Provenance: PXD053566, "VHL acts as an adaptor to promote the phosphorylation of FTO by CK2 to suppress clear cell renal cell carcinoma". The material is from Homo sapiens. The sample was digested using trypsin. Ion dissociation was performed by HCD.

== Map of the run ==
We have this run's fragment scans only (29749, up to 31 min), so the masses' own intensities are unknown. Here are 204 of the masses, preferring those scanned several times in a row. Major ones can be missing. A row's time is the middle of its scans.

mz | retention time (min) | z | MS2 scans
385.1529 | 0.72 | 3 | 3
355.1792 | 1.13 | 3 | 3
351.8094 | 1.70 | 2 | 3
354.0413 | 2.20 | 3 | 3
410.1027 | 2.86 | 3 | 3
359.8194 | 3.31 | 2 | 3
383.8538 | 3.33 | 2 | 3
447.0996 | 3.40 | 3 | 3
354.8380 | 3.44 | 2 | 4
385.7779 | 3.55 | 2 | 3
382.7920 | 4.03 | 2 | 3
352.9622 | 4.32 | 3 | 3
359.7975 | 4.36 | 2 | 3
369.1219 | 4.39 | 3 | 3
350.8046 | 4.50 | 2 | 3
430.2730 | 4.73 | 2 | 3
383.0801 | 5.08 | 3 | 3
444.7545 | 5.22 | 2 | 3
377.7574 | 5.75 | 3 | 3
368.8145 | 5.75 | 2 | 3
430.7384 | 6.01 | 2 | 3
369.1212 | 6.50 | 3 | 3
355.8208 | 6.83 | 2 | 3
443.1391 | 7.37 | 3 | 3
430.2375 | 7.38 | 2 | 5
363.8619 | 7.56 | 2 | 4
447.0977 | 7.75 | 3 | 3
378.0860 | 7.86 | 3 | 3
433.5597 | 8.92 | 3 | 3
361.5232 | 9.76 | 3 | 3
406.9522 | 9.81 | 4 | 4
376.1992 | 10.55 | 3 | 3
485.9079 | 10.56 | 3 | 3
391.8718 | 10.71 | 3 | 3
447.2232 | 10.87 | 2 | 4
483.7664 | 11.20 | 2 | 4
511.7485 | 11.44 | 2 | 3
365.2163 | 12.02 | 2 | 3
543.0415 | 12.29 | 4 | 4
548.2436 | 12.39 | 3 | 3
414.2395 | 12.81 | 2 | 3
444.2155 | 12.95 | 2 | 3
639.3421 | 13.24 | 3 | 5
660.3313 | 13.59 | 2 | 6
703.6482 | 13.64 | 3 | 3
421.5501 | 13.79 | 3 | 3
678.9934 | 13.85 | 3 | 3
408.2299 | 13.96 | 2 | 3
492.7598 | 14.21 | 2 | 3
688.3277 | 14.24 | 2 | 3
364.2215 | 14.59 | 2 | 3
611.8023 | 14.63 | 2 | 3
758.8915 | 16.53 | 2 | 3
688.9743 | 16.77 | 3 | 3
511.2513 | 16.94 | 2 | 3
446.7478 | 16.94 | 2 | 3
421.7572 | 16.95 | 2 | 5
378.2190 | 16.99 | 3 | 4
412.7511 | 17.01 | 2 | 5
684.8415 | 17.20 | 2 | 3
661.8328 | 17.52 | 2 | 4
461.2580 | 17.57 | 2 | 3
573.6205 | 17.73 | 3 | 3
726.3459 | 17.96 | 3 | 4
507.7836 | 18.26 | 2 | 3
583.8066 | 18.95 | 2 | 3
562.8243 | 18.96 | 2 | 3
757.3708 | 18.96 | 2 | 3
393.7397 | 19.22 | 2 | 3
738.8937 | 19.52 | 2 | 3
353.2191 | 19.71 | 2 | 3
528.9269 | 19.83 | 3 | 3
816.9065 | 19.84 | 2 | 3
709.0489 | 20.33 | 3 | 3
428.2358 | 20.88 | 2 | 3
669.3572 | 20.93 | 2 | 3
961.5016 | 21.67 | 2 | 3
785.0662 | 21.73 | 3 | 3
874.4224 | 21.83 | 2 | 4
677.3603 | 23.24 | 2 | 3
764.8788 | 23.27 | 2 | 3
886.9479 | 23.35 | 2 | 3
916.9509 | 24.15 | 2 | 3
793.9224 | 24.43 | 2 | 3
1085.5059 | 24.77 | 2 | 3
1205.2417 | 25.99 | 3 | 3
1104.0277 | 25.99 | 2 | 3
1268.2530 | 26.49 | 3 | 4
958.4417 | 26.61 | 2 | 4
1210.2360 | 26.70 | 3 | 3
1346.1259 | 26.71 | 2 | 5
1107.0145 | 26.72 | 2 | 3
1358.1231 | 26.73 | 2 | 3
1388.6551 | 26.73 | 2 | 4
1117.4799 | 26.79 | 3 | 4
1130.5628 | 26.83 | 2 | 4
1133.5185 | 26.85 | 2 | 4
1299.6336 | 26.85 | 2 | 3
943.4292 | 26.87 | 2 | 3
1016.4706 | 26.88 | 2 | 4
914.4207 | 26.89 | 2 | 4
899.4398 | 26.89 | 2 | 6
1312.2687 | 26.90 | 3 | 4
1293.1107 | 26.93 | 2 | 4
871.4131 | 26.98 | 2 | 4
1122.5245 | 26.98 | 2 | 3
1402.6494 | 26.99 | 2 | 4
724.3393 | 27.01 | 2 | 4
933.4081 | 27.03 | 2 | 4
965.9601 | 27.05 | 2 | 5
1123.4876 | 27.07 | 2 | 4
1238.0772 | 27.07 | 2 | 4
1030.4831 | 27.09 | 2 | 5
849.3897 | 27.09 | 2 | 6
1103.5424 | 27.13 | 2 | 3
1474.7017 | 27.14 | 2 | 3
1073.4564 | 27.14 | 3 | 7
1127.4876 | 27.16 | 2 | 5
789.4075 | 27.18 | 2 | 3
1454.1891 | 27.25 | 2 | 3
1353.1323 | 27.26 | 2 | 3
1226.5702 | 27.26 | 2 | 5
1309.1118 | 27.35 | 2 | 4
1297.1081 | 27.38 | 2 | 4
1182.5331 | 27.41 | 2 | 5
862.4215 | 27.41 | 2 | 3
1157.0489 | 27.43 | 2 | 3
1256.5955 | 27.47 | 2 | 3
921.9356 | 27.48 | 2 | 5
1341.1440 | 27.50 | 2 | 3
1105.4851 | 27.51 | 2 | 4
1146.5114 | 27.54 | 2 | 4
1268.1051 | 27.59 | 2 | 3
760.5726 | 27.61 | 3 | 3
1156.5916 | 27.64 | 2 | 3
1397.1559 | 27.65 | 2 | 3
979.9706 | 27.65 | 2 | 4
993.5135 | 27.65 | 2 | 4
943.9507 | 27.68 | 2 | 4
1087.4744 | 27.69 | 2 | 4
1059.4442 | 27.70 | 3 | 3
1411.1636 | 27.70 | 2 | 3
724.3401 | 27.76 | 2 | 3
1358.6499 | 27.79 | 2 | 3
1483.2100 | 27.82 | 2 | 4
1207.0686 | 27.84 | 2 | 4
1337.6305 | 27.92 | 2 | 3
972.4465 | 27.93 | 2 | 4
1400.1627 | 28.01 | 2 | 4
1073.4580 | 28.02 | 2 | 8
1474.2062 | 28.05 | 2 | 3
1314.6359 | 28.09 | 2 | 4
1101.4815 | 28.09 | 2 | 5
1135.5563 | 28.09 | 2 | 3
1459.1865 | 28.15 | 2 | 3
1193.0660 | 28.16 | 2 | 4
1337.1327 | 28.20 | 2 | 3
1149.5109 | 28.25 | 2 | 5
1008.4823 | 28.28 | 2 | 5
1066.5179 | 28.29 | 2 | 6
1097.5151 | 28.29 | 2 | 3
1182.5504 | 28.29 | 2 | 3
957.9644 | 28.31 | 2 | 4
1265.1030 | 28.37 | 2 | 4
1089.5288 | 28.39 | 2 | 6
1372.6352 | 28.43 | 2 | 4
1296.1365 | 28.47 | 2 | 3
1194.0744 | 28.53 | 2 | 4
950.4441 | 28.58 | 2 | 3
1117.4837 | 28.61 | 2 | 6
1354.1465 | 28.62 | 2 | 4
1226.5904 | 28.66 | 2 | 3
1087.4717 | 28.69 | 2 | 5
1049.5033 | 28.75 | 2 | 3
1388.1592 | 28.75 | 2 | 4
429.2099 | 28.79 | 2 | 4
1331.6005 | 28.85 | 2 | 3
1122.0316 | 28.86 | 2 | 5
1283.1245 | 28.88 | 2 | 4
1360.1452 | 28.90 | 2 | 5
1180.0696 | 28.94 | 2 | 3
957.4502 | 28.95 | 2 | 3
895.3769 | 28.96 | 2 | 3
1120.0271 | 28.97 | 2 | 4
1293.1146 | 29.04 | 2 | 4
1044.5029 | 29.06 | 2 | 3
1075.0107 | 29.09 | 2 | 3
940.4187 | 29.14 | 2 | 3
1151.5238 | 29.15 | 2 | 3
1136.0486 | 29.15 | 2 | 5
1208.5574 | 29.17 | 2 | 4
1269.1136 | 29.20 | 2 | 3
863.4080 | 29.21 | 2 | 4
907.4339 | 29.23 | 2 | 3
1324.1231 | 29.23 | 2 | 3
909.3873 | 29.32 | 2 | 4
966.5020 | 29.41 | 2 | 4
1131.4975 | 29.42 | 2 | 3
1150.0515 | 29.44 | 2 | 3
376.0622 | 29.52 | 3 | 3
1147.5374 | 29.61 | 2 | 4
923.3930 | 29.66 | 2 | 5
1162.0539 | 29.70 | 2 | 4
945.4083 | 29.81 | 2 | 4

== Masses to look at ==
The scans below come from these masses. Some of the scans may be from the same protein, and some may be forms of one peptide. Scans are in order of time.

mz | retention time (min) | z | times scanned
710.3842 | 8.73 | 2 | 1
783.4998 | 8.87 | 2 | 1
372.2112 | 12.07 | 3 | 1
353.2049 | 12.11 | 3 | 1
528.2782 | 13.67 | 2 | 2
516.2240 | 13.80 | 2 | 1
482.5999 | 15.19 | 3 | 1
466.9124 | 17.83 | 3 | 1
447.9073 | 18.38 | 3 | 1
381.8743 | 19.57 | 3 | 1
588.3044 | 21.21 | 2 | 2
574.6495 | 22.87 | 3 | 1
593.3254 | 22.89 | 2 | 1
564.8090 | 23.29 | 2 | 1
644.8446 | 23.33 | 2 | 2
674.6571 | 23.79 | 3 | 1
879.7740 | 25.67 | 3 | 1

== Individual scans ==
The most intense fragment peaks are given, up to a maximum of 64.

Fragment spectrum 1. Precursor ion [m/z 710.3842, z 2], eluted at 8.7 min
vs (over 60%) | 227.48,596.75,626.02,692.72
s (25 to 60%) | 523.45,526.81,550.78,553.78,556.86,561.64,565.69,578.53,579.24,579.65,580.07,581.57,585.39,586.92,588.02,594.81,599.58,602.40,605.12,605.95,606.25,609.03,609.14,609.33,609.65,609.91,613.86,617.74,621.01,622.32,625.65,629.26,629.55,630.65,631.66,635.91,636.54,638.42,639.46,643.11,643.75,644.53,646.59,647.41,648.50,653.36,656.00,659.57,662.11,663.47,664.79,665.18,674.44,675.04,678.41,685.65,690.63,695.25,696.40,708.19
Top candidate: none found

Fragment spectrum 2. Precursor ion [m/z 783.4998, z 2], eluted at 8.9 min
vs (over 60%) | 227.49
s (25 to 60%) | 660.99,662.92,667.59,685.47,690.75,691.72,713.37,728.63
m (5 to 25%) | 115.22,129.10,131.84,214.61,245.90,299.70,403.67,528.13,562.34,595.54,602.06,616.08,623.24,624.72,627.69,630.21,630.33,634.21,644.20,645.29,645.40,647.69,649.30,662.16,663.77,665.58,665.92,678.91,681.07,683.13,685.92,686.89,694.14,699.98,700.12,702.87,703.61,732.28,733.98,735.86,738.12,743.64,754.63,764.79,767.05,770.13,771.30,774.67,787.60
Top candidate: unknown

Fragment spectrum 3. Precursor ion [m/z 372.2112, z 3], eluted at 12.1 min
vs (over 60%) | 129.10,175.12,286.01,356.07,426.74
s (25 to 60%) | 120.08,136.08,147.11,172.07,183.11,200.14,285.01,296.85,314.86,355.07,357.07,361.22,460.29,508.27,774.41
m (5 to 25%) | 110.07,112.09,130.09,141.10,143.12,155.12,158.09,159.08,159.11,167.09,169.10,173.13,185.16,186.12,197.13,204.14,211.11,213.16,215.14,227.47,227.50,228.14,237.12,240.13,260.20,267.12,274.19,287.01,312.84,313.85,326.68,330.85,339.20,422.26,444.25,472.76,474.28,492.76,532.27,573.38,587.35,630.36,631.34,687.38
Top candidate: LNLSTRPE[+57.0215]K [likely, 70%]
Interpreted peaks: 147.11 (y1+), 167.09 (y2++), 687.38 (y5+), 774.41 (y6+), 444.25 (y7++), 228.14 (b2+), 129.10 (y1-H2O+), 130.09 (y1-NH3+), 492.76 (y8-NH3++), 211.11 (b2-NH3+), 200.14 (a2+), 112.09 (R-NH3 immonium)

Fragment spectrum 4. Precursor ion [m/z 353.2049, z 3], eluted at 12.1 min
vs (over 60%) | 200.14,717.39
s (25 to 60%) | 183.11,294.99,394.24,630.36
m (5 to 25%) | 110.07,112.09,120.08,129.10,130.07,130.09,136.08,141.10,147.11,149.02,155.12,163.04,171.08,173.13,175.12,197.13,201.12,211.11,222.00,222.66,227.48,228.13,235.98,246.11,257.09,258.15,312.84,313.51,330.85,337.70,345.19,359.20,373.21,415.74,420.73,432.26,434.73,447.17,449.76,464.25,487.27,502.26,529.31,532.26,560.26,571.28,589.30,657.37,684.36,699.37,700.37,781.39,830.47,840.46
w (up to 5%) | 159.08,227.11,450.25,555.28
Top candidate: LNLSTRPEK [confident, 99%]
Interpreted peaks: 147.11 (y1+), 373.21 (y3+), 529.31 (y4+), 630.36 (y5+), 717.39 (y6+), 359.20 (y6++), 830.47 (y7+), 415.74 (y7++), 228.13 (b2+), 129.10 (y1-H2O+), 130.09 (y1-NH3+), 699.37 (y6-H2O+), 700.37 (y6-NH3+), 464.25 (y8-NH3++), 211.11 (b2-NH3+), 200.14 (a2+), 173.13 (int. LS-CO), 183.11 (int. LS-H2O), 201.12 (int. LS), 345.19 (int. STR), 112.09 (R-NH3 immonium)

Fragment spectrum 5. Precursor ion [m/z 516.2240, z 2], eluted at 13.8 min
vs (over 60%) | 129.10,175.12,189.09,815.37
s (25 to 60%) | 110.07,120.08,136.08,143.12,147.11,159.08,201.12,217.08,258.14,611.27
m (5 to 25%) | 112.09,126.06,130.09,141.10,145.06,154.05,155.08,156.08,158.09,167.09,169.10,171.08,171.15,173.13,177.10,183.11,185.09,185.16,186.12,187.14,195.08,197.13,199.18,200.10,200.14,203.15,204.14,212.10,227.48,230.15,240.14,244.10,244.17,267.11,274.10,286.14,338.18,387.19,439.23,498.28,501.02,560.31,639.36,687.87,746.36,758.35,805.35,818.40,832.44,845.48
Top candidate: SEGFD[+57.0215]TYR [probable, 90%]
Interpreted peaks: 175.12 (y1+), 338.18 (y2+), 439.23 (y3+), 611.27 (y4+), 758.35 (y5+), 815.37 (y6+), 217.08 (b2+), 274.10 (b3+), 158.09 (y1-NH3+), 189.09 (a2+), 112.09 (R-NH3 immonium), 120.08 (F immonium), 136.08 (Y immonium)

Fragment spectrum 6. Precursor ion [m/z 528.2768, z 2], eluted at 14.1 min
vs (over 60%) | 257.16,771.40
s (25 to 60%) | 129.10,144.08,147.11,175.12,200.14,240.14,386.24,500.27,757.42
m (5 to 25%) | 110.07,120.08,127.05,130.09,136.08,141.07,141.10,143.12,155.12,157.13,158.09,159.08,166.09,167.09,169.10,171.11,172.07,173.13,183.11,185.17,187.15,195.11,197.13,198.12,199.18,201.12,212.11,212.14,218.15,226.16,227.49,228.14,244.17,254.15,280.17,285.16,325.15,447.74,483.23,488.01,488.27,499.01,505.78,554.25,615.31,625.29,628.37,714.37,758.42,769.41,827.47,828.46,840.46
Top candidate: [+57.0215]-NIGVDNPAAK [probable, 90%]
Interpreted peaks: 147.11 (y1+), 218.15 (y2+), 386.24 (y4+), 615.31 (y6+), 714.37 (y7+), 771.40 (y8+), 172.07 (b1+), 285.16 (b2+), 129.10 (y1-H2O+), 130.09 (y1-NH3+), 200.14 (y2-H2O+), 201.12 (y2-NH3+), 325.15 (b3-NH3+), 144.08 (a1+), 257.16 (a2+), 240.14 (int. PAA)

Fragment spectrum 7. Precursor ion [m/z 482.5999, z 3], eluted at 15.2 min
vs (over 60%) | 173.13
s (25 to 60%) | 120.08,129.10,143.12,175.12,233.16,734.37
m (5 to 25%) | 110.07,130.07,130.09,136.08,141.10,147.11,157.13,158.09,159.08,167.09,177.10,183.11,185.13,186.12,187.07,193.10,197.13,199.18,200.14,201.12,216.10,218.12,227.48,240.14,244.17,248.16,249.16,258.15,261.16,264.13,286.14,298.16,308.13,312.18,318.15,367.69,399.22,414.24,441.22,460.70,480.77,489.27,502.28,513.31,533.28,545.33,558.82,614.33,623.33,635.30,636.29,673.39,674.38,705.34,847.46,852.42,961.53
Top candidate: TVEGVLIVH[+57.0215]EHR [likely, 70%]
Interpreted peaks: 175.12 (y1+), 312.18 (y2+), 441.22 (y3+), 635.30 (y4+), 318.15 (y4++), 734.37 (y5+), 367.69 (y5++), 847.46 (y6+), 480.77 (y7++), 558.82 (y9++), 623.33 (y10++), 201.12 (b2+), 158.09 (y1-NH3+), 614.33 (y10-H2O++), 183.11 (b2-H2O+), 173.13 (a2+), 286.14 (int. VEG), 399.22 (int. EGVL), 110.07 (H immonium)

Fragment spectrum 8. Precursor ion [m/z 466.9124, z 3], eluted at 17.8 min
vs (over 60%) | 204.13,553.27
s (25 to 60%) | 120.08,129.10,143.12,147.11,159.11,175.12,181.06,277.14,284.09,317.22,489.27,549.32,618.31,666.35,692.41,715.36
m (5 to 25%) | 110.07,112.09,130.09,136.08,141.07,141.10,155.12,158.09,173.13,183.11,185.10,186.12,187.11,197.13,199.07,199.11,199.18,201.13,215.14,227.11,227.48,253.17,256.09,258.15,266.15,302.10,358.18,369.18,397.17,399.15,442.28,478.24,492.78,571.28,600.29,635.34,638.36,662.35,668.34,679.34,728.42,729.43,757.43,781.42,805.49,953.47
Top candidate: ED[+57.0215]LRLPEGDLGK [possible, 55%]; alternatively [+57.0215]-EDLRLPEGDLGK [unlikely, 15%]; alternatively E[+57.0215]DLRLPEGDLGK [unlikely, 5%]
Interpreted peaks under the best match: 147.11 (y1+), 204.13 (y2+), 317.22 (y3+), 159.11 (y3++), 489.27 (y5+), 618.31 (y6+), 715.36 (y7+), 358.18 (y7++), 492.78 (y9++), 549.32 (y10++), 635.34 (y11++), 302.10 (b2+), 571.28 (b4+), 781.42 (b6+), 129.10 (y1-H2O+), 130.09 (y1-NH3+), 186.12 (y2-H2O+), 187.11 (y2-NH3+), 600.29 (y6-H2O+), 284.09 (b2-H2O+), 397.17 (b3-H2O+), 553.27 (b4-H2O+), 277.14 (b4-H2O++), 666.35 (b5-H2O+), 399.15 (int. PEGD), 112.09 (R-NH3 immonium)

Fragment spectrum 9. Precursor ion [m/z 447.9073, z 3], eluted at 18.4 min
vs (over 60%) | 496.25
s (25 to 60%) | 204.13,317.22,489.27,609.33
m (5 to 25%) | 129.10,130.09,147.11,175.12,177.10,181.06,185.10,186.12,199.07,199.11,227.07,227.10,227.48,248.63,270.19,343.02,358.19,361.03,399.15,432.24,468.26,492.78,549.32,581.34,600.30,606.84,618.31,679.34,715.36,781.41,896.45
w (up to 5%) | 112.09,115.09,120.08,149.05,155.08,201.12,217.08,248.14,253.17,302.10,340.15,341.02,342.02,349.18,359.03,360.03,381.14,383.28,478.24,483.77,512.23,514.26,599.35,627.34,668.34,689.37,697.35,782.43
Top candidate: EDLRLPEGDLGK [confident, 99%]
Interpreted peaks: 147.11 (y1+), 204.13 (y2+), 317.22 (y3+), 432.24 (y4+), 489.27 (y5+), 618.31 (y6+), 715.36 (y7+), 358.19 (y7++), 492.78 (y9++), 549.32 (y10++), 606.84 (y11++), 514.26 (b4+), 627.34 (b5+), 129.10 (y1-H2O+), 130.09 (y1-NH3+), 186.12 (y2-H2O+), 600.30 (y6-H2O+), 697.35 (y7-H2O+), 349.18 (y7-H2O++), 483.77 (y9-H2O++), 227.07 (b2-H2O+), 340.15 (b3-H2O+), 496.25 (b4-H2O+), 248.63 (b4-H2O++), 609.33 (b5-H2O+), 217.08 (a2+), 599.35 (a5+), 199.11 (int. PE-CO), 227.10 (int. PE), 270.19 (int. LR), 302.10 (int. EGD), 383.28 (int. LRL), 399.15 (int. PEGD), 512.23 (int. PEGDL), 112.09 (R-NH3 immonium)

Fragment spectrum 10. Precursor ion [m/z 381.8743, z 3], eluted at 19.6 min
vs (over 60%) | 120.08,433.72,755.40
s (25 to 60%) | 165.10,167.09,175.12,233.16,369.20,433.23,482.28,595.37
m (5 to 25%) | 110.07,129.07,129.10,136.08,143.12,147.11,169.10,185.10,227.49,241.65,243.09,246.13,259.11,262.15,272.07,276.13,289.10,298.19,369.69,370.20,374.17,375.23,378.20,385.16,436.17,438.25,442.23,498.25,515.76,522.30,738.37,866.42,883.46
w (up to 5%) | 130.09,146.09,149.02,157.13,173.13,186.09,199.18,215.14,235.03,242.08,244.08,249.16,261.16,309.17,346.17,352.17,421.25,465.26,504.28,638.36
Top candidate: LFQC[+57.0215]LLH[+57.0215]R [probable, 90%]
Interpreted peaks: 175.12 (y1+), 369.20 (y2+), 185.10 (y2++), 482.28 (y3+), 241.65 (y3++), 595.37 (y4+), 298.19 (y4++), 755.40 (y5+), 378.20 (y5++), 883.46 (y6+), 442.23 (y6++), 515.76 (y7++), 261.16 (b2+), 352.17 (y2-NH3+), 465.26 (y3-NH3+), 738.37 (y5-NH3+), 369.69 (y5-NH3++), 866.42 (y6-NH3+), 433.72 (y6-NH3++), 233.16 (a2+), 276.13 (int. FQ), 289.10 (int. QC[+57.0215]), 421.25 (int. LLH[+57.0215]), 436.17 (int. FQC[+57.0215]), 110.07 (H immonium), 120.08 (F immonium)

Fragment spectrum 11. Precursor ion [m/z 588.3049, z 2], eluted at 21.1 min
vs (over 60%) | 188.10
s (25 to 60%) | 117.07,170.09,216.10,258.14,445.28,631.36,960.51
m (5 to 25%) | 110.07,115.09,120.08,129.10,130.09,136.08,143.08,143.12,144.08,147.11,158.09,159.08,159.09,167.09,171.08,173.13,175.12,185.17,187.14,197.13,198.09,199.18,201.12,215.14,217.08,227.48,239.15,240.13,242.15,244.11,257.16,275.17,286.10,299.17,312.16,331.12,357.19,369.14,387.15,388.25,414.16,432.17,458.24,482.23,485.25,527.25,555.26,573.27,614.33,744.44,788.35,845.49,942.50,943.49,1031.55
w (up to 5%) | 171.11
Top candidate: not identified

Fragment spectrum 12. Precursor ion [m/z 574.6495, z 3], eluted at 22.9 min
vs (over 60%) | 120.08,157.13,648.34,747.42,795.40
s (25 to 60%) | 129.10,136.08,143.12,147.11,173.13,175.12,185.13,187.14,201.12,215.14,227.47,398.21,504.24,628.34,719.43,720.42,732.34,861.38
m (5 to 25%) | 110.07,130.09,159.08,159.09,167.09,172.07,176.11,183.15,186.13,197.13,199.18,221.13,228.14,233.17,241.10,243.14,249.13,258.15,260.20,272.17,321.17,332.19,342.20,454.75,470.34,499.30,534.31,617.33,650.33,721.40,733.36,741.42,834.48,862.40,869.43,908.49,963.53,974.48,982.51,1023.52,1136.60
Top candidate: GNSLTLIDLPGHESLR [probable, 85%]
Interpreted peaks: 175.12 (y1+), 321.17 (y5++), 795.40 (y7+), 398.21 (y7++), 908.49 (y8+), 454.75 (y8++), 1023.52 (y9+), 1136.60 (y10+), 172.07 (b2+), 241.10 (b3-H2O+), 110.07 (H immonium)

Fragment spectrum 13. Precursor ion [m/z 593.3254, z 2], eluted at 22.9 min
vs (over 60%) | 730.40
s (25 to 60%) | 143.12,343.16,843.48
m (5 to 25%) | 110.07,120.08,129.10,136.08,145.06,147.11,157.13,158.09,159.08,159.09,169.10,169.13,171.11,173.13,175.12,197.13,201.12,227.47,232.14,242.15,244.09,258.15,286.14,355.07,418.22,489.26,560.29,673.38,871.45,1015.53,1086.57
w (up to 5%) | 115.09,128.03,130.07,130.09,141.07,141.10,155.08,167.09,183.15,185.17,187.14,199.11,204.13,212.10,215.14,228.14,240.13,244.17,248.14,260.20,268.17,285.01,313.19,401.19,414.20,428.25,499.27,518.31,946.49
Top candidate: VAD[+57.0215]IGLAAWGR [probable, 90%]
Interpreted peaks: 175.12 (y1+), 232.14 (y2+), 418.22 (y3+), 489.26 (y4+), 560.29 (y5+), 673.38 (y6+), 730.40 (y7+), 843.48 (y8+), 1015.53 (y9+), 1086.57 (y10+), 171.11 (b2+), 343.16 (b3+), 158.09 (y1-NH3+), 401.19 (y3-NH3+), 143.12 (a2+), 244.09 (int. AD[+57.0215]), 258.15 (int. D[+57.0215]I-CO), 286.14 (int. D[+57.0215]I), 313.19 (int. GLAA), 414.20 (int. AD[+57.0215]IG), 159.09 (W immonium)

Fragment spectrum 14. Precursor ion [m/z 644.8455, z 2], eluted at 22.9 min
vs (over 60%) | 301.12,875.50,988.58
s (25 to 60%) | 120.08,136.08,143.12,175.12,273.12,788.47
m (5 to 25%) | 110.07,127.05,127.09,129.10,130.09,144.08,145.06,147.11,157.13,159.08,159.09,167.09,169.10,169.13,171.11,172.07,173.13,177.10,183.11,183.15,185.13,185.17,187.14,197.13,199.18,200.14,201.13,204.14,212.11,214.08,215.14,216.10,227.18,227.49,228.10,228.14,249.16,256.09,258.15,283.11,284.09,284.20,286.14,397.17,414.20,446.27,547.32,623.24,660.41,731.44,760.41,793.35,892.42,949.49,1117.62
Top candidate: [+57.0215]-NELSGALTGLTR [likely, 70%]; alternatively NE[+57.0215]LSGALTGLTR [unlikely, 10%]
Interpreted peaks under the best match: 175.12 (y1+), 446.27 (y4+), 547.32 (y5+), 660.41 (y6+), 731.44 (y7+), 788.47 (y8+), 875.50 (y9+), 988.58 (y10+), 1117.62 (y11+), 172.07 (b1+), 301.12 (b2+), 414.20 (b3+), 283.11 (b2-H2O+), 284.09 (b2-NH3+), 397.17 (b3-NH3+), 144.08 (a1+), 273.12 (a2+), 127.05 (int. SG-H2O), 143.12 (int. GL-CO), 145.06 (int. SG), 157.13 (int. AL-CO), 159.08 (int. TG), 171.11 (int. GL), 173.13 (int. LS-CO), 183.11 (int. LS-H2O), 185.13 (int. AL), 201.13 (int. LS), 216.10 (int. SGA)

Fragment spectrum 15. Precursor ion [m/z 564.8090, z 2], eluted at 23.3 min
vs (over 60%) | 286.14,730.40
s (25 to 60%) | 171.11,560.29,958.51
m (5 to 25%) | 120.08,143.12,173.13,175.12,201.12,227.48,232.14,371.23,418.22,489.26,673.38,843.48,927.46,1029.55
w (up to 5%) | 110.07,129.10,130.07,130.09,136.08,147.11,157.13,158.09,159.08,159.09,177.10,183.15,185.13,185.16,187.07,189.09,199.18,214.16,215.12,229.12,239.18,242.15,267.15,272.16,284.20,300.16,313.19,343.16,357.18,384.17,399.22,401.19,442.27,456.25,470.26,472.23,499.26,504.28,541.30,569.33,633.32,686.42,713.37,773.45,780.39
Compared with scan 13, this peptide measures about 57.03 Da lighter. Shared peaks include that scan's y1+, y2+, y3+, y4+, y5+, y6+, y7+ and y8+. Moved by the same mass: that scan's y9+ to 958.51, y10+ to 1029.55.
Top candidate: VADIGLAAWGR [confident, 99%]
Interpreted peaks: 175.12 (y1+), 232.14 (y2+), 418.22 (y3+), 489.26 (y4+), 560.29 (y5+), 673.38 (y6+), 730.40 (y7+), 843.48 (y8+), 958.51 (y9+), 1029.55 (y10+), 171.11 (b2+), 286.14 (b3+), 399.22 (b4+), 456.25 (b5+), 569.33 (b6+), 158.09 (y1-NH3+), 215.12 (y2-NH3+), 401.19 (y3-NH3+), 472.23 (y4-NH3+), 713.37 (y7-NH3+), 143.12 (a2+), 371.23 (a4+), 157.13 (int. LA-CO), 159.08 (int. AD-CO), 185.13 (int. LA), 187.07 (int. AD), 201.12 (int. DI-CO), 229.12 (int. DI), 242.15 (int. GLA), 284.20 (int. IGL), 300.16 (int. ADI), 313.19 (int. GLAA), 357.18 (int. ADIG), 159.09 (W immonium)

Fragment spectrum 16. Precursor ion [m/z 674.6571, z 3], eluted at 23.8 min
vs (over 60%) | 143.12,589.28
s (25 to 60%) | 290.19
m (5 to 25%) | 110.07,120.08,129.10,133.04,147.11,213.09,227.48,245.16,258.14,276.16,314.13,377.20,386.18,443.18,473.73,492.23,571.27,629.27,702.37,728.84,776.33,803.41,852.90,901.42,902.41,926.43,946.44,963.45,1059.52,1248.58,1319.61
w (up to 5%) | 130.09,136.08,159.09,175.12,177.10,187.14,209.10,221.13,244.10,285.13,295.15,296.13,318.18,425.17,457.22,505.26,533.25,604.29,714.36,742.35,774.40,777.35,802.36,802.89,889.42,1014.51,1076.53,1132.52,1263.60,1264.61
Top candidate: no confident match

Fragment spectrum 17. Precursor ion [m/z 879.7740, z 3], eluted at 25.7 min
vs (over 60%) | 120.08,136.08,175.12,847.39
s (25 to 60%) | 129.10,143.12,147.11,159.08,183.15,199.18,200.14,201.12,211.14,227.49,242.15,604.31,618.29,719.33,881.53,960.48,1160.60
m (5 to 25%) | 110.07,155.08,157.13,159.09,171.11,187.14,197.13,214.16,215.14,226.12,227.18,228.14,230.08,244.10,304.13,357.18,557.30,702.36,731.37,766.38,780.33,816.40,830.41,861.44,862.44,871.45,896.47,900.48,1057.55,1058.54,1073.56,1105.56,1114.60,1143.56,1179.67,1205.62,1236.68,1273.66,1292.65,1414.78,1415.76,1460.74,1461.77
Top candidate: NDFQLIGIQDGYLSLLQDSGE[+57.0215]VR [possible, 60%]; alternatively NDFQLIGIQDGYLSLLQD[+57.0215]SGEVR [unlikely, 5%]
Interpreted peaks under the best match: 175.12 (y1+), 604.31 (y5+), 719.33 (y6+), 847.39 (y7+), 960.48 (y8+), 1073.56 (y9+), 1160.60 (y10+), 1273.66 (y11+), 230.08 (b2+), 618.29 (b5+), 731.37 (b6+), 1143.56 (y10-NH3+), 1058.54 (y19-NH3++), 357.18 (int. IQD), 120.08 (F immonium), 136.08 (Y immonium)

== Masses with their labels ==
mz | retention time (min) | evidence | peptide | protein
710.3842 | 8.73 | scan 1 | unknown | -
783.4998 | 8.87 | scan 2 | unknown | -
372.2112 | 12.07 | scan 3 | LNLSTRPE[+57.0215]K (uncertain) | TARS1, if the peptide is right
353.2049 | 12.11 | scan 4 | LNLSTRPEK | TARS1
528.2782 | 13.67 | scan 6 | [+57.0215]-NIGVDNPAAK | CCT2
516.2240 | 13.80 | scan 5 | SEGFD[+57.0215]TYR | PCNA
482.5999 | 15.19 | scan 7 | TVEGVLIVH[+57.0215]EHR (uncertain) | NUDT21, if the peptide is right
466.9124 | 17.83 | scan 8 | ED[+57.0215]LRLPEGDLGK (uncertain) | EIF5A (or a close relative), if the peptide is right
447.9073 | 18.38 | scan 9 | EDLRLPEGDLGK | EIF5A (or a close relative)
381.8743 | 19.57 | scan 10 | LFQC[+57.0215]LLH[+57.0215]R | XRCC5
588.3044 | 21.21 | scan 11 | unknown | -
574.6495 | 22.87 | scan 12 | GNSLTLIDLPGHESLR | SRPRB
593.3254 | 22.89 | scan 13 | VAD[+57.0215]IGLAAWGR | AHCY
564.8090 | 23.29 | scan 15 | VADIGLAAWGR | AHCY
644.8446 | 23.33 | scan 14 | [+57.0215]-NELSGALTGLTR (uncertain) | TARS1, if the peptide is right
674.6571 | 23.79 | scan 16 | unknown | -
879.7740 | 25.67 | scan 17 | NDFQLIGIQDGYLSLLQDSGE[+57.0215]VR (uncertain) | EIF5A, if the peptide is right